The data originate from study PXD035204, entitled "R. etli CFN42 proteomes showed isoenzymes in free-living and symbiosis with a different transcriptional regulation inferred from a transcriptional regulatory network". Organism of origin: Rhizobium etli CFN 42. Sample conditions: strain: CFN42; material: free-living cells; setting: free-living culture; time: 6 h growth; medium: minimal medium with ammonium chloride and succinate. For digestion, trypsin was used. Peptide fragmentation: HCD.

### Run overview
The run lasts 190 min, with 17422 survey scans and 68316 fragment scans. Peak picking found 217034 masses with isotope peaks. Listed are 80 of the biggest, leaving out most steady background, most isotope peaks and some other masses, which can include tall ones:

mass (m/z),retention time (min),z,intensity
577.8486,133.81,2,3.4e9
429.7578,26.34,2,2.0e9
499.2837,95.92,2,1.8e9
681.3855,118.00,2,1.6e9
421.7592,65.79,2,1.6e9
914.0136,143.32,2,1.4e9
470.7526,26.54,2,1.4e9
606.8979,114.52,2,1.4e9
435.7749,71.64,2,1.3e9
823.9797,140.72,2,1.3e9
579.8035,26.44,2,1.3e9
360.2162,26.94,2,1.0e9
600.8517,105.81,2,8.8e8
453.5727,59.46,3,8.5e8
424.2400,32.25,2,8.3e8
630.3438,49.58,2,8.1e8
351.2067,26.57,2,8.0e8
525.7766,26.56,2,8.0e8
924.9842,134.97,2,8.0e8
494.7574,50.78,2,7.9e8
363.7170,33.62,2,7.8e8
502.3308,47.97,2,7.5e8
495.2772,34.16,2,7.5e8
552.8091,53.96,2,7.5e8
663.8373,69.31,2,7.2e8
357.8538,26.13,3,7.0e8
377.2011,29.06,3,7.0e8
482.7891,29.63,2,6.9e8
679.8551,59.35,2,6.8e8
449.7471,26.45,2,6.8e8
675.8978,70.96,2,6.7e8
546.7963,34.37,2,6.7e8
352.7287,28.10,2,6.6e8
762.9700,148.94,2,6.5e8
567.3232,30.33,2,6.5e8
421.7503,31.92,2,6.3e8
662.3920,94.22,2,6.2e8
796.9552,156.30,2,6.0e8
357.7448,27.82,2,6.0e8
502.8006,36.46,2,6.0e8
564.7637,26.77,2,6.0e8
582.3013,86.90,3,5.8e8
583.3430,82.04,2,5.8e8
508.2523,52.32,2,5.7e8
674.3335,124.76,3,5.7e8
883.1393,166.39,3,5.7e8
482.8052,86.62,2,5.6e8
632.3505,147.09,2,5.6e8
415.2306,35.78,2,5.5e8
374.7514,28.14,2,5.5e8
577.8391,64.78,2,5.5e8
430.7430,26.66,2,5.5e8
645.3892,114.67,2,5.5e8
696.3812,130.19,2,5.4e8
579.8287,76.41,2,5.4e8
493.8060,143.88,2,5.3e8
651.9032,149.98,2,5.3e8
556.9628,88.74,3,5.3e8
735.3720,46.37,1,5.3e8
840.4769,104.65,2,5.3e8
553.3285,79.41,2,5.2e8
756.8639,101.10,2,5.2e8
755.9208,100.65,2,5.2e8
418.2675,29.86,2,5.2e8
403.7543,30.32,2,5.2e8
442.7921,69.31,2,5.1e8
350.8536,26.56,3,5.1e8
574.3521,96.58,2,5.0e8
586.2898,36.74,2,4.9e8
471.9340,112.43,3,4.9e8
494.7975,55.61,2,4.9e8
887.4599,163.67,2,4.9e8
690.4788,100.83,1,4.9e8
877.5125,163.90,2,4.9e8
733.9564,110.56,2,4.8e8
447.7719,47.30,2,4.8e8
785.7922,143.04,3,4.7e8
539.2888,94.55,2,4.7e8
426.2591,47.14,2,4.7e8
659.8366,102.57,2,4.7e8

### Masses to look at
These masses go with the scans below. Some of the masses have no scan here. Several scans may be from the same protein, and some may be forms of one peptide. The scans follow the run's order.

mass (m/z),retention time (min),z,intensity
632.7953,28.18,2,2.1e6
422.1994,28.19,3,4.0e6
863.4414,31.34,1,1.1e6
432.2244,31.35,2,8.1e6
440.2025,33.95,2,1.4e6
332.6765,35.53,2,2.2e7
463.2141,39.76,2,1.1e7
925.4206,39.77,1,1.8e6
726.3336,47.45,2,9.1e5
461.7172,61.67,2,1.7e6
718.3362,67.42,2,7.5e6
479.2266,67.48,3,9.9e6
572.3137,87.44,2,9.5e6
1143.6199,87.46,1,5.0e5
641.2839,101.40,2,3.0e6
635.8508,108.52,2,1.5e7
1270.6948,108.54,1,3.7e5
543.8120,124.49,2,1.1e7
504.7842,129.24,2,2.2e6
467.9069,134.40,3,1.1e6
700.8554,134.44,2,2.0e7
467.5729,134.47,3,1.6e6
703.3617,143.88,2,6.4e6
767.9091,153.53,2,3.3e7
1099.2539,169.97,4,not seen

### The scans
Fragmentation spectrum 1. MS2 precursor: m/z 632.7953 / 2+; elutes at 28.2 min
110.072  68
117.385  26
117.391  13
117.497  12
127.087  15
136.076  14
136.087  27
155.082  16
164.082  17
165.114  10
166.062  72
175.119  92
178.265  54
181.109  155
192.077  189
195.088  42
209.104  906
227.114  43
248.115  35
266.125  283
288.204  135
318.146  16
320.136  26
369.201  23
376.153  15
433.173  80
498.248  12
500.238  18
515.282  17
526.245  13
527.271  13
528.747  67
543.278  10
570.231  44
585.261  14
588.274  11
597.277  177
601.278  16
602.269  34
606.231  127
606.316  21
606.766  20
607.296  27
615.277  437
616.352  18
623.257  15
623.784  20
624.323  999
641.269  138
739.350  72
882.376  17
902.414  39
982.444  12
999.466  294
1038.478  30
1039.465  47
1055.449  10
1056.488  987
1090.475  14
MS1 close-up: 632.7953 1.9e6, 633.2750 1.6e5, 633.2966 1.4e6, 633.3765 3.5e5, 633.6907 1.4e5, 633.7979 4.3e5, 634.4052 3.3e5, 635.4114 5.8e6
Explained peaks:
- 175.119: y1
- 369.201: y3
- 527.271: y5
- 624.323: y6
- 739.350: y7
- 902.414: y8
- 999.466: y9
- 500.238: y9 2+
- 1056.488: y10
- 528.747: y10 2+
- 597.277: y11 2+
- 209.104: b2
- 266.125: b3
- 526.245: b5
- 641.269: b6
- 1090.475: b11
- 606.316: y6-H2O
- 607.296: y6-NH3
- 982.444: y9-NH3
- 1038.478: y10-H2O
- 1039.465: y10-NH3
- 588.274: y11-H2O 2+
- 248.115: b3-H2O
- 623.257: b6-H2O
- 181.109: a2
- 498.248: a5
- 127.087: internal GP-CO
- 155.082: internal GP
- 195.088: internal HG
- 318.146: internal GPY
- 376.153: internal PYD
- 433.173: internal GPYD
- 110.072: imm. H
- 136.076: imm. Y
Best candidate: AHGPYDPSAGHR, probability 0.99

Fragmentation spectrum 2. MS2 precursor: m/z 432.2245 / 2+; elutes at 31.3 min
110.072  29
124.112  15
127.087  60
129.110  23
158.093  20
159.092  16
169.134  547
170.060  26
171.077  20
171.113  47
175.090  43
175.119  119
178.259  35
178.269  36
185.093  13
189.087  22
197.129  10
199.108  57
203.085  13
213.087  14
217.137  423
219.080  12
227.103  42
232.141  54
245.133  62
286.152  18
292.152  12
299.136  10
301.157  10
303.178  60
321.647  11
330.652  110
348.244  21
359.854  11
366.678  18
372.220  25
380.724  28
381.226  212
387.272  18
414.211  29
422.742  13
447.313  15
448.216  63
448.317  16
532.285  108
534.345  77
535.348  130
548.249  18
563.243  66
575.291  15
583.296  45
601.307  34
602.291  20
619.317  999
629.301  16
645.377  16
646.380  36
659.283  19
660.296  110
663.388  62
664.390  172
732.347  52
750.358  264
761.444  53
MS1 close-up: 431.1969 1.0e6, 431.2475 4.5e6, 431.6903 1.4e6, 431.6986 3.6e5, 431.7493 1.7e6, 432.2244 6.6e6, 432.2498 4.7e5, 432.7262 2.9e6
Explained peaks:
- 175.119: y1
- 303.178: y3
- 532.285: y5
- 619.317: y6
- 750.358: y7
- 245.133: b2
- 158.093: y1-NH3
- 286.152: y3-NH3
- 414.211: y4-NH3
- 601.307: y6-H2O
- 602.291: y6-NH3
- 301.157: y6-H2O 2+
- 732.347: y7-H2O
- 366.678: y7-H2O 2+
- 217.137: a2
- 171.077: internal ST-H2O
- 189.087: internal ST
- 219.080: internal MS
Best candidate: LMSTQGAR, probability 0.90

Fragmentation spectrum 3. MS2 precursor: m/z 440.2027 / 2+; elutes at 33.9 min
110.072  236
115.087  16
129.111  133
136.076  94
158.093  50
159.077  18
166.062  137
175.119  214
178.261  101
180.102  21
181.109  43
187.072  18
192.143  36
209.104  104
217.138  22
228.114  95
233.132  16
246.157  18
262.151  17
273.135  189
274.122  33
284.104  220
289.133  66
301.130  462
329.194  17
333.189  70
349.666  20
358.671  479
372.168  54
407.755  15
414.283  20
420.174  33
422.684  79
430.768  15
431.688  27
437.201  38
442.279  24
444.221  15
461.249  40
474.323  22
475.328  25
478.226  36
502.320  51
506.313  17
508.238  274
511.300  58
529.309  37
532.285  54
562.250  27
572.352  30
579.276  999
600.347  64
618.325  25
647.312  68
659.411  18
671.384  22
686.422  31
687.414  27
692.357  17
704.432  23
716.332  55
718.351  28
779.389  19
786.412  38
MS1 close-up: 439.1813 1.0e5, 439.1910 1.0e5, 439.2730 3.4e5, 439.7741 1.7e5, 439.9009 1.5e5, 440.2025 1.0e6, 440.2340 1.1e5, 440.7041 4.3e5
Explained peaks:
- 175.119: y1
- 437.201: y3
- 508.238: y4
- 579.276: y5
- 716.332: y6
- 358.671: y6 2+
- 301.130: b2
- 372.168: b3
- 158.093: y1-NH3
- 289.133: y2-NH3
- 420.174: y3-NH3
- 562.250: y5-NH3
- 273.135: a2
- 431.688: precursor-NH3 2+
- 181.109: internal HA-CO
- 209.104: internal HA
- 274.122: internal AAM
- 110.072: imm. H
- 136.076: imm. Y
Best candidate: YHAAMMR, probability 0.99

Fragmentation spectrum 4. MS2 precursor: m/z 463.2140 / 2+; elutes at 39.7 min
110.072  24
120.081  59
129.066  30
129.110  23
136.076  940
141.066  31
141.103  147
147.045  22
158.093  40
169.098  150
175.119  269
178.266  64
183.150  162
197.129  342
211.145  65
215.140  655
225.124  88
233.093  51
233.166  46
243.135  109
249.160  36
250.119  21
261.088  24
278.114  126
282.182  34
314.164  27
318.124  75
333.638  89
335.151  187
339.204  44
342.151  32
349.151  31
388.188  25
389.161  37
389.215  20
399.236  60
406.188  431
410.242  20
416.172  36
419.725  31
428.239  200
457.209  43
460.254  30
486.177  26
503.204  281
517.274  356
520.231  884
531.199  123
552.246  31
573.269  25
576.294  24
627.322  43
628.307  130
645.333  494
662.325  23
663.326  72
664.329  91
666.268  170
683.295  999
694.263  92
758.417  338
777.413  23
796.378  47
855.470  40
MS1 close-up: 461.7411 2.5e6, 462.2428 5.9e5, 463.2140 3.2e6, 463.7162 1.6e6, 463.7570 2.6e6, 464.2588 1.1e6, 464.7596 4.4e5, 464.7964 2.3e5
Explained peaks:
- 175.119: y1
- 335.151: y2
- 406.188: y3
- 683.295: y5
- 342.151: y5 2+
- 796.378: y6
- 243.135: b2
- 158.093: y1-NH3
- 318.124: y2-NH3
- 389.161: y3-NH3
- 666.268: y5-NH3
- 333.638: y5-NH3 2+
- 225.124: b2-H2O
- 388.188: b3-H2O
- 573.269: b5-H2O
- 215.140: a2
- 250.119: internal YN-CO
- 278.114: internal YN
- 349.151: internal YNA
- 136.076: imm. Y
Best candidate: ELYNAC(cam)R, probability 0.99
Probable co-eluting peptide: APIQGAVDR (2+, m/z 463.76): b2 169.098, b3 282.182, y3 389.215, b4 410.242, y4 460.254, y5 517.274, y6 645.333, y7 758.417, y8 855.470

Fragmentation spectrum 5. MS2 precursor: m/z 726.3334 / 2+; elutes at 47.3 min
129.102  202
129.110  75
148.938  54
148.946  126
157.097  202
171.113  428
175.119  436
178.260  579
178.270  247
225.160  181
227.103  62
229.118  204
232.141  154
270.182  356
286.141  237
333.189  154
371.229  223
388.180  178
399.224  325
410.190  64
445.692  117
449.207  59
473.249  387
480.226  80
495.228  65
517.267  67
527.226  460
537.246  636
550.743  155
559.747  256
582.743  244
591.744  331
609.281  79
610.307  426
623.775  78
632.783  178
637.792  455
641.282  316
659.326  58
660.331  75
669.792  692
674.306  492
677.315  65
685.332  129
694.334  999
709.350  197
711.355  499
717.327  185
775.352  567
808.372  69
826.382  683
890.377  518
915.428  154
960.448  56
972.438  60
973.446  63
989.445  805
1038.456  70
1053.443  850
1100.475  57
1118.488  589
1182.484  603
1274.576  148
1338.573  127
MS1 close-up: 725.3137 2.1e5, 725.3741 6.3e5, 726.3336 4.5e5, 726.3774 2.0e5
Explained peaks:
- 175.119: y1
- 232.141: y2
- 333.189: y3
- 480.226: y4
- 537.246: y5
- 674.306: y6
- 775.352: y7
- 388.180: y7 2+
- 890.377: y8
- 445.692: y8 2+
- 1053.443: y9
- 527.226: y9 2+
- 1182.484: y10
- 591.744: y10 2+
- 641.282: y11 2+
- 1338.573: y12
- 669.792: y12 2+
- 171.113: b2
- 270.182: b3
- 399.224: b4
- 677.315: b6
- 915.428: b8
- 972.438: b9
- 473.249: y5-CH4SO
- 610.307: y6-CH4SO
- 711.355: y7-CH4SO
- 826.382: y8-CH4SO
- 989.445: y9-CH4SO
- 495.228: y9-CH4SO 2+
- 1118.488: y10-CH4SO
- 559.747: y10-CH4SO 2+
- 582.743: y10-H2O 2+
- 609.281: y11-CH4SO 2+
- 1274.576: y12-CH4SO
- 637.792: y12-CH4SO 2+
- 449.207: b8-H2O 2+
- 371.229: a4
- 694.334: precursor-CH4SO 2+
- 717.327: precursor-H2O 2+
- 129.102: internal GV-CO
- 157.097: internal GV
- 229.118: internal VE
- 286.141: internal GVE
- 973.446: b9 iso1
Best candidate: IGVEYDTHGM(ox)TGR, probability 0.99

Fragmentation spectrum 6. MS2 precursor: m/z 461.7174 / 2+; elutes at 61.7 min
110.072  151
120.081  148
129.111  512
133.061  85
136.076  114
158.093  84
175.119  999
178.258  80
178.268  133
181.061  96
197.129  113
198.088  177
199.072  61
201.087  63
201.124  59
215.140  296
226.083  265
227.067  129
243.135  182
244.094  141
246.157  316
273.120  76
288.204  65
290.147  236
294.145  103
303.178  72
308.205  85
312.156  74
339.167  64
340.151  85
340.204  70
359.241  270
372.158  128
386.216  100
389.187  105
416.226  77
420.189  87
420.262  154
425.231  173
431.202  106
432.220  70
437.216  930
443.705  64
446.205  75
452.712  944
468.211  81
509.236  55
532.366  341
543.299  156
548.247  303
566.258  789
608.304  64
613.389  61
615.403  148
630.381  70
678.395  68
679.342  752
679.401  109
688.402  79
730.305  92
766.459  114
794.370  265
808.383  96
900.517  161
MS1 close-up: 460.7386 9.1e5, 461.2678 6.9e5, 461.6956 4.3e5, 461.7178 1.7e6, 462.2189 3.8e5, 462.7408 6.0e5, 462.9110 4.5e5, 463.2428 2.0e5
Explained peaks:
- 175.119: y1
- 290.147: y2
- 437.216: y3
- 566.258: y4
- 679.342: y5
- 794.370: y6
- 244.094: b2
- 158.093: y1-NH3
- 273.120: y2-NH3
- 420.189: y3-NH3
- 548.247: y4-H2O
- 226.083: b2-H2O
- 227.067: b2-NH3
- 339.167: b3-H2O
- 340.151: b3-NH3
- 468.211: b4-H2O
- 730.305: b6-H2O
- 452.712: precursor-H2O 2+
- 215.140: internal LE-CO
- 243.135: internal LE
- 120.081: imm. F
Best candidate: QDLEFDR, probability 0.99

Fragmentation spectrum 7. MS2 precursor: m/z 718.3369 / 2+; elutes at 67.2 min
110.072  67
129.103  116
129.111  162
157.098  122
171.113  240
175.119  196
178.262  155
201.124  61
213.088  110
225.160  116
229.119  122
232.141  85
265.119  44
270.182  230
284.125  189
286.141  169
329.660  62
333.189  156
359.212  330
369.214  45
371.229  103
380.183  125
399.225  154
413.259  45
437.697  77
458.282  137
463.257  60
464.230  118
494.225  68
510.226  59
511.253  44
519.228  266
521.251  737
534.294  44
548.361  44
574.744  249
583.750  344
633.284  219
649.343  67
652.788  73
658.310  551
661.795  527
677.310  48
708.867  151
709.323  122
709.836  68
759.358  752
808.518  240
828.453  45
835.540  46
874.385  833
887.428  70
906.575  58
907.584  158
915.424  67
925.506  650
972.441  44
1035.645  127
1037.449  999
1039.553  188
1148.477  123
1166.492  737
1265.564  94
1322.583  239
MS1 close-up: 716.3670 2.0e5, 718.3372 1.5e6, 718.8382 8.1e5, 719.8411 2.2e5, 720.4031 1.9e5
Compared with scan 5, this peptide measures about 15.99 Da lighter. Shared peaks include scan 5's b3, b4, b6, b8, b9, y1, y2 and y3. Shifted by that mass, divided by the ion's charge: scan 5's y4 to 464.230, y5 to 521.251, y6 to 658.310, y7 to 759.358, y7 2+ to 380.183.
Explained peaks:
- 175.119: y1
- 232.141: y2
- 333.189: y3
- 464.230: y4
- 521.251: y5
- 658.310: y6
- 329.660: y6 2+
- 759.358: y7
- 380.183: y7 2+
- 874.385: y8
- 437.697: y8 2+
- 1037.449: y9
- 519.228: y9 2+
- 1166.492: y10
- 583.750: y10 2+
- 1265.564: y11
- 633.284: y11 2+
- 1322.583: y12
- 661.795: y12 2+
- 171.113: b2
- 270.182: b3
- 399.225: b4
- 677.310: b6
- 915.424: b8
- 972.441: b9
- 510.226: y9-H2O 2+
- 1148.477: y10-H2O
- 574.744: y10-H2O 2+
- 652.788: y12-H2O 2+
- 371.229: a4
- 887.428: a8
- 129.103: internal GV-CO
- 157.098: internal GV
- 201.124: internal VE-CO
- 229.119: internal VE
- 286.141: internal GVE
- 110.072: imm. H
Best candidate: IGVEYDTHGMTGR, probability 0.99

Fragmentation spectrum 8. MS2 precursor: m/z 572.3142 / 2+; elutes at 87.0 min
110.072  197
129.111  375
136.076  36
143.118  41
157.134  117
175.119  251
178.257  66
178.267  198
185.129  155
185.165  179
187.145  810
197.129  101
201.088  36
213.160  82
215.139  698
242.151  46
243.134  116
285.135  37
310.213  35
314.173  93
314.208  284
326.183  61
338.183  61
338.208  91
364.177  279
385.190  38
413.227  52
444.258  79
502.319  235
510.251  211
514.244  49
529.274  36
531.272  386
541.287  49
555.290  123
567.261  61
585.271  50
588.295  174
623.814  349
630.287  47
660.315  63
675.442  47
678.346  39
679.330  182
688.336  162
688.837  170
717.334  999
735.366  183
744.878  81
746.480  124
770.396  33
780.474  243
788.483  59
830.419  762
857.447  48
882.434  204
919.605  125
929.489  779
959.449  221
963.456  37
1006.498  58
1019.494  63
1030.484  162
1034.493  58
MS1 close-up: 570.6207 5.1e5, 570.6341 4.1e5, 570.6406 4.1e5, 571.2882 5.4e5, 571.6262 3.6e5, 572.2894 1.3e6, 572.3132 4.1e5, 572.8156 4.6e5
Explained peaks:
- 175.119: y1
- 531.272: y4
- 660.315: y5
- 717.334: y6
- 830.419: y7
- 929.489: y8
- 215.139: b2
- 314.208: b3
- 514.244: y4-NH3
- 197.129: b2-H2O
- 187.145: a2
- 185.165: internal IV-CO
- 213.160: internal IV
Best candidate: TIVIGEPMQR, probability 0.98

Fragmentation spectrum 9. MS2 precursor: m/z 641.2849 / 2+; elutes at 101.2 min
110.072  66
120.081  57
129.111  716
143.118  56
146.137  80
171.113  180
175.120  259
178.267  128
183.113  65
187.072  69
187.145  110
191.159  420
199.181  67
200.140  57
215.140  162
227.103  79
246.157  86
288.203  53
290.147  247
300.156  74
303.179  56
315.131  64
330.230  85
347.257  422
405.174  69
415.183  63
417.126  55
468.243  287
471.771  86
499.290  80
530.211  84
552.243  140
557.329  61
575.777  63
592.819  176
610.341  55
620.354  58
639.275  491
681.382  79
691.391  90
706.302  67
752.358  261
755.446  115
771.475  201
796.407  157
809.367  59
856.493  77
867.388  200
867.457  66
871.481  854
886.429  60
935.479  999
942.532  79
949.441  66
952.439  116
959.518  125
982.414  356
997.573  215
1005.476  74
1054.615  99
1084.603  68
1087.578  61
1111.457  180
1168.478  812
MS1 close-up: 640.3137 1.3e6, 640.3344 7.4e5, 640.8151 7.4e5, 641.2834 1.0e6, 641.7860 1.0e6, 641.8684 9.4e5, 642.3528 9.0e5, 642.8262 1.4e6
Explained peaks:
- 175.120: y1
- 290.147: y2
- 405.174: y3
- 552.243: y4
- 639.275: y5
- 752.358: y6
- 867.388: y7
- 982.414: y8
- 1111.457: y9
- 1168.478: y10
- 171.113: b2
- 300.156: b3
- 415.183: b4
- 530.211: b5
- 143.118: a2
- 417.126: internal GEDD
- 120.081: imm. F
Best candidate: IGEDDLSFDDR, probability 0.99

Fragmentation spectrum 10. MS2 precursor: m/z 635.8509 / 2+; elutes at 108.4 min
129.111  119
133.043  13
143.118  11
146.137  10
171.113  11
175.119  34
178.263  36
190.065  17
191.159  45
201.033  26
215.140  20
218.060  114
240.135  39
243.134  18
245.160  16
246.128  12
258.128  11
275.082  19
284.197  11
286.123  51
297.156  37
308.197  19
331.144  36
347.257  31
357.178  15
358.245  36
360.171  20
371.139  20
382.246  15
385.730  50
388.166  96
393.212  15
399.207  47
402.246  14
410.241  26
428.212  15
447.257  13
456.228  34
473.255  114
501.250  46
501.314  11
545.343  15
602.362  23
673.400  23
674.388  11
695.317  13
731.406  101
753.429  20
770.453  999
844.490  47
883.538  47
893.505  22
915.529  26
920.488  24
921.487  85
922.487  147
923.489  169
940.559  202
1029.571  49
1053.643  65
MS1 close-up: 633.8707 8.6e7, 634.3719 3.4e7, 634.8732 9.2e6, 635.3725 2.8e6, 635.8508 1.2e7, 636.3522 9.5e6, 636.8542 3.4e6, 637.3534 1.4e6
Explained peaks:
- 175.119: y1
- 402.246: y3
- 501.314: y4
- 602.362: y5
- 673.400: y6
- 770.453: y7
- 385.730: y7 2+
- 883.538: y8
- 940.559: y9
- 1053.643: y10
- 218.060: b2
- 331.144: b3
- 388.166: b4
- 501.250: b5
- 753.429: y7-NH3
- 190.065: a2
- 360.171: a4
- 473.255: a5
- 143.118: internal LG-CO
- 171.113: internal LG
- 284.197: internal LGL
- 133.043: imm. C(cam)
Best candidate: GC(cam)LGLPATVQVR, probability 0.99
Probable co-eluting peptide: IENALGEAVLSR (2+, m/z 636.35): b2 243.134, b3 357.178, b4 428.212, y5 545.343, y6 674.388, y7 731.406, y8 844.490, y9 915.529, y10 1029.571

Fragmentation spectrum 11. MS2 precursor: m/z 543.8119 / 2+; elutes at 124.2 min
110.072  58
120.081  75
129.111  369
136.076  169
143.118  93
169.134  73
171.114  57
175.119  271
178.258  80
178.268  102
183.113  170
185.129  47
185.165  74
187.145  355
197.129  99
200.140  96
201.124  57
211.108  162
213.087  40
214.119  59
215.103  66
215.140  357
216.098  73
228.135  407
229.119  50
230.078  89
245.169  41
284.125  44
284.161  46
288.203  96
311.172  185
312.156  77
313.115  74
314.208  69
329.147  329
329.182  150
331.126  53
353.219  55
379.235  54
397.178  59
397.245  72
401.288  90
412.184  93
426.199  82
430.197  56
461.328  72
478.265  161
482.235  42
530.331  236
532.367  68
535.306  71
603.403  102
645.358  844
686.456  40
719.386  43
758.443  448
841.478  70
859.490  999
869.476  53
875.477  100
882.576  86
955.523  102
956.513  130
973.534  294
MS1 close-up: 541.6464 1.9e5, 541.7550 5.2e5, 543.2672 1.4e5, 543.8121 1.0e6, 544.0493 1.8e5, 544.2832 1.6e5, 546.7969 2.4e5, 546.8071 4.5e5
Explained peaks:
- 175.119: y1
- 288.203: y2
- 401.288: y3
- 530.331: y4
- 645.358: y5
- 758.443: y6
- 859.490: y7
- 973.534: y8
- 228.135: b2
- 329.182: b3
- 841.478: y7-H2O
- 955.523: y8-H2O
- 956.513: y8-NH3
- 478.265: y8-H2O 2+
- 211.108: b2-NH3
- 311.172: b3-H2O
- 312.156: b3-NH3
- 200.140: a2
- 187.145: internal TL-CO
- 197.129: internal TL-H2O
- 201.124: internal LD-CO
- 215.140: internal TL
- 216.098: internal NT
- 229.119: internal LD
Best candidate: LNTLDEILR, probability 0.99

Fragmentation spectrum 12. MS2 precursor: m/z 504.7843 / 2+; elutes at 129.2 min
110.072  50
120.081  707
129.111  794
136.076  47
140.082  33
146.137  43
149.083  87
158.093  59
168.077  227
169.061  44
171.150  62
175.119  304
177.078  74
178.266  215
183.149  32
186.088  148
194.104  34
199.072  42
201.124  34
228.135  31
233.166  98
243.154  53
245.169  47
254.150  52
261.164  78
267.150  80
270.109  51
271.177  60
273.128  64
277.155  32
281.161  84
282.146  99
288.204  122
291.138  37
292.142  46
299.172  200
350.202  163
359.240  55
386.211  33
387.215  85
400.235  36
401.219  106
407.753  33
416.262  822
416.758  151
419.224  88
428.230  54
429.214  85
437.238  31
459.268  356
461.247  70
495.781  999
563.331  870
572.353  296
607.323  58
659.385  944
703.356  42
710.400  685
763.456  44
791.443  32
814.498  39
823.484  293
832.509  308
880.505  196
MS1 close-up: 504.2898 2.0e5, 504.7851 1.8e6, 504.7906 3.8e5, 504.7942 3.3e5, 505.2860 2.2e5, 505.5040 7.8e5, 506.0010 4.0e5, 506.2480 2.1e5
Explained peaks:
- 175.119: y1
- 288.204: y2
- 359.240: y3
- 416.262: y4
- 563.331: y5
- 710.400: y6
- 823.484: y7
- 880.505: y8
- 186.088: b2
- 299.172: b3
- 168.077: b2-H2O
- 169.061: b2-NH3
- 281.161: b3-H2O
- 282.146: b3-NH3
- 428.230: b4-H2O
- 429.214: b4-NH3
- 703.356: b7-H2O
- 158.093: a2
- 271.177: a3
- 495.781: precursor-H2O 2+
- 120.081: imm. F
Best candidate: QGLFFGAIR, probability 0.99

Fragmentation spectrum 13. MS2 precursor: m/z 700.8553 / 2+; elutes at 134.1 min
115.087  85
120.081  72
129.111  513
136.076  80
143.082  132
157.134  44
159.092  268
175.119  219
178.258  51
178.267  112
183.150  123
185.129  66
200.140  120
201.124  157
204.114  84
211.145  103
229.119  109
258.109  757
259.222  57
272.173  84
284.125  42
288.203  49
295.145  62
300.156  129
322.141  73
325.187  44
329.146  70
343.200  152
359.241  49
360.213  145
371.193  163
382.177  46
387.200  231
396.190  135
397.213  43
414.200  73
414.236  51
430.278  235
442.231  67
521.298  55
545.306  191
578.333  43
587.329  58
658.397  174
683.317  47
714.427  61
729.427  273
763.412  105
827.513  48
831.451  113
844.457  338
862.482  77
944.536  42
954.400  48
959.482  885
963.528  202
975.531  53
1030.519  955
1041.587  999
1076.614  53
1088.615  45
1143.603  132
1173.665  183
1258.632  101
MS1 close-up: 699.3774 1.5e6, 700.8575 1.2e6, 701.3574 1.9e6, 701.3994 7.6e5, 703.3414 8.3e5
Explained peaks:
- 175.119: y1
- 288.203: y2
- 359.241: y3
- 430.278: y4
- 545.306: y5
- 658.397: y6
- 729.427: y7
- 844.457: y8
- 959.482: y9
- 1030.519: y10
- 1143.603: y11
- 1258.632: y12
- 143.082: b2
- 258.109: b3
- 371.193: b4
- 442.231: b5
- 115.087: a2
- 343.200: a4
- 414.236: a5
- 157.134: internal LA-CO
- 185.129: internal LA
- 201.124: internal DL-CO
- 229.119: internal DL
- 300.156: internal ADL
Best candidate: AADLADDALDAAIR, probability 0.99

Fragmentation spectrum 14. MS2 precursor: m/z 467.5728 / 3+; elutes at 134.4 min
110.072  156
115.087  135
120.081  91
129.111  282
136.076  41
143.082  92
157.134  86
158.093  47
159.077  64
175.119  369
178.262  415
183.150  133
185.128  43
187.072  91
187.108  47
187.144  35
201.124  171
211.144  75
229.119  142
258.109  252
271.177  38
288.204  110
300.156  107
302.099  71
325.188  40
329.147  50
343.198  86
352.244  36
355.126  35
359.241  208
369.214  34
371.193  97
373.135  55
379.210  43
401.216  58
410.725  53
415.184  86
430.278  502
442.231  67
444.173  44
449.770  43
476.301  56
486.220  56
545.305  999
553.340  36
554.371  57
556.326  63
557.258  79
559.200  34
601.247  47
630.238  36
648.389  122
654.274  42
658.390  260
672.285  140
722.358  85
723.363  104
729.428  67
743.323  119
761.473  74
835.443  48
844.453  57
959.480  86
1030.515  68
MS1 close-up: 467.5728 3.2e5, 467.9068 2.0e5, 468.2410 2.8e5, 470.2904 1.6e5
Same neutral mass as scan 13, in a different charge state and at about the same time. The peaks in common include scan 13's y3, y4, y5, y6, y7, y8, y9 and y10.
Explained peaks:
- 175.119: y1
- 288.204: y2
- 359.241: y3
- 430.278: y4
- 545.305: y5
- 658.390: y6
- 729.428: y7
- 844.453: y8
- 959.480: y9
- 1030.515: y10
- 143.082: b2
- 258.109: b3
- 371.193: b4
- 442.231: b5
- 557.258: b6
- 672.285: b7
- 743.323: b8
- 158.093: y1-NH3
- 271.177: y2-NH3
- 654.274: b7-H2O
- 115.087: a2
- 343.198: a4
- 157.134: internal LA-CO
- 159.077: internal AD-CO
- 185.128: internal LA
- 187.072: internal AD
- 201.124: internal DL-CO
- 229.119: internal DL
- 300.156: internal ADL
- 302.099: internal ADD
- 373.135: internal ADDA
- 415.184: internal DLAD
Best candidate: AADLADDALDAAIR, probability 0.99

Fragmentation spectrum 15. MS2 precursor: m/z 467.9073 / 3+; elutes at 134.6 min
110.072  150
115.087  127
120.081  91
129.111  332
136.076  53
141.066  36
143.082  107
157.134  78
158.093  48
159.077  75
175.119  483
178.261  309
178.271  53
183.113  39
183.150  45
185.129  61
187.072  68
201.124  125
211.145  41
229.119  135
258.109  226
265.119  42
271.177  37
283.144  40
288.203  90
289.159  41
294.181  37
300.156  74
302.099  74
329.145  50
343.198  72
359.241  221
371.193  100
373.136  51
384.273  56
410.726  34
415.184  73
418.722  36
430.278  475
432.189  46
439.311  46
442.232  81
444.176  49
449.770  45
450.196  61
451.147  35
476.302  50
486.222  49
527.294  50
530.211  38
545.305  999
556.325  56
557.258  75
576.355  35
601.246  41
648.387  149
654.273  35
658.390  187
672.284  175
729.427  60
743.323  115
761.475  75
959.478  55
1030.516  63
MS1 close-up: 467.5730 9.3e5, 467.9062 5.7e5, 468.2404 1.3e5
Explained peaks:
- 175.119: y1
- 288.203: y2
- 359.241: y3
- 430.278: y4
- 545.305: y5
- 658.390: y6
- 729.427: y7
- 959.478: y9
- 1030.516: y10
- 143.082: b2
- 258.109: b3
- 371.193: b4
- 442.232: b5
- 557.258: b6
- 672.284: b7
- 743.323: b8
- 158.093: y1-NH3
- 271.177: y2-NH3
- 527.294: y5-H2O
- 654.273: b7-H2O
- 115.087: a2
- 343.198: a4
- 157.134: internal LA-CO
- 159.077: internal AD-CO
- 185.129: internal LA
- 187.072: internal AD
- 201.124: internal DL-CO
- 229.119: internal DL
- 300.156: internal ADL
- 302.099: internal ADD
- 373.136: internal ADDA
- 415.184: internal DLAD
Best candidate: AADLADDALDAAIR at M+1, probability 0.99

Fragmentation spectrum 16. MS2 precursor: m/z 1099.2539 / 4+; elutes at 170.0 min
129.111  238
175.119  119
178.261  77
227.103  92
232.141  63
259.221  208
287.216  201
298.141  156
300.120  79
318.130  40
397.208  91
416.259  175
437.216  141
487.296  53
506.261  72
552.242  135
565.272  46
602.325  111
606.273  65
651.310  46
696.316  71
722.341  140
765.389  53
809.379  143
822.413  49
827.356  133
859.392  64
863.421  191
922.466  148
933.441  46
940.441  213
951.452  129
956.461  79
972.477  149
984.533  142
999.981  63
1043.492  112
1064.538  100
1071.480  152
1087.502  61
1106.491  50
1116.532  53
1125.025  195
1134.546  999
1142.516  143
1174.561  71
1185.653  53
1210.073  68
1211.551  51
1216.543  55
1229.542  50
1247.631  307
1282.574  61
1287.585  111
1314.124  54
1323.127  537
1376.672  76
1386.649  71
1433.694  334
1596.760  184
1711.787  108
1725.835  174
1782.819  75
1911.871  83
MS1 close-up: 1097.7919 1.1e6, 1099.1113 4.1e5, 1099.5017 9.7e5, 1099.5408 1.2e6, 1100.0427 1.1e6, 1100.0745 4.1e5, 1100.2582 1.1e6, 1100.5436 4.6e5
Explained peaks:
- 175.119: y1
- 232.141: y2
- 506.261: y4
- 722.341: y6
- 859.392: y7
- 972.477: y8
- 1087.502: y9
- 1216.543: y10
- 1287.585: y11
- 1386.649: y12
- 1725.835: y15
- 863.421: y15 2+
- 956.461: y16 2+
- 999.981: y17 2+
- 1043.492: y18 2+
- 1125.025: y19 2+
- 1174.561: y20 2+
- 1210.073: y21 2+
- 1323.127: y23 2+
- 437.216: b4
- 565.272: b5
- 696.316: b6
- 827.356: b7
- 940.441: b8
- 1071.480: b9
- 1142.516: b10
- 1229.542: b11
- 1314.124: y23-H2O 2+
- 1211.551: b11-H2O
- 606.273: b11-H2O 2+
- 1282.574: b12-H2O
- 227.103: internal PE
- 298.141: internal PEA
- 300.120: internal SET-H2O
- 318.130: internal SET
- 397.208: internal PEAV
Best candidate: IDAHQMMLMASASETMPEAVYSSWPLEVAEDLHSEHHGR at M+1, probability 0.99

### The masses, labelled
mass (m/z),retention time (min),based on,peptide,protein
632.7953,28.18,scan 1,AHGPYDPSAGHR,glgXe
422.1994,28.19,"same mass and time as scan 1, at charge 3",AHGPYDPSAGHR,glgXe
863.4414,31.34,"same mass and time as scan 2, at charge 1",LMSTQGAR,lpeA
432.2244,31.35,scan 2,LMSTQGAR,lpeA
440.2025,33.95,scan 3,YHAAMMR,Probable Xaa-Pro dipeptidase protein (Q2K5U8)
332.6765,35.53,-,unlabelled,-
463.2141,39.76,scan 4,ELYNAC(cam)R,Probable Xaa-Pro dipeptidase protein (Q2K5U8)
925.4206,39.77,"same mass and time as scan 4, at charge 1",ELYNAC(cam)R,Probable Xaa-Pro dipeptidase protein (Q2K5U8)
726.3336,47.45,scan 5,IGVEYDTHGM(ox)TGR,Probable Xaa-Pro dipeptidase protein (Q2K5U8)
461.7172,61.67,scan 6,QDLEFDR,glgXe
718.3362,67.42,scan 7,IGVEYDTHGMTGR,Probable Xaa-Pro dipeptidase protein (Q2K5U8)
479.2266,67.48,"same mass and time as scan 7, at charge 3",IGVEYDTHGMTGR,Probable Xaa-Pro dipeptidase protein (Q2K5U8)
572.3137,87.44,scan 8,TIVIGEPMQR,Probable Xaa-Pro dipeptidase protein (Q2K5U8)
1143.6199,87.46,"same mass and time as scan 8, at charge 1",TIVIGEPMQR,Probable Xaa-Pro dipeptidase protein (Q2K5U8)
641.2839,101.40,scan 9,IGEDDLSFDDR,glgXe
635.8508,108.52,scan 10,GC(cam)LGLPATVQVR,lpeA
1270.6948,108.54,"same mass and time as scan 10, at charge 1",GC(cam)LGLPATVQVR,lpeA
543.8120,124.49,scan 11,LNTLDEILR,lpeA
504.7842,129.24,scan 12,QGLFFGAIR,glgXe
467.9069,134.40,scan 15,AADLADDALDAAIR at M+1,Probable Xaa-Pro dipeptidase protein (Q2K5U8)
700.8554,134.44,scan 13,AADLADDALDAAIR,Probable Xaa-Pro dipeptidase protein (Q2K5U8)
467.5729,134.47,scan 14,AADLADDALDAAIR,Probable Xaa-Pro dipeptidase protein (Q2K5U8)
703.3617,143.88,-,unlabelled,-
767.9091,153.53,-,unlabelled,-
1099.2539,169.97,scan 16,IDAHQMMLMASASETMPEAVYSSWPLEVAEDLHSEHHGR at M+1,lpeA

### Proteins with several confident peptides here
- Scans 1, 6, 9 and 12: 4 peptides of Glycosyl hydrolase (Glycogen debranching) protein (glgXe, Q2K0J8). These scans cover residues 79-90, 120-130 and 354-369 of its 718 residues.
- Scans 2, 10, 11 and 16: 4 peptides of Lipolysaccharide tri-O-methyl-fucosylation protein (SAM-dependent methyltransferase protein) (lpeA, Q2KC53). These scans cover residues 23-34 and 127-182 of its 286 residues.
- Scans 3, 4, 5, 7, 8, 13, 14 and 15: 5 peptides of Probable Xaa-Pro dipeptidase protein (RHE_CH03021, Q2K5U8). These scans cover residues 112-124, 164-177, 245-261 and 264-270 of its 383 residues.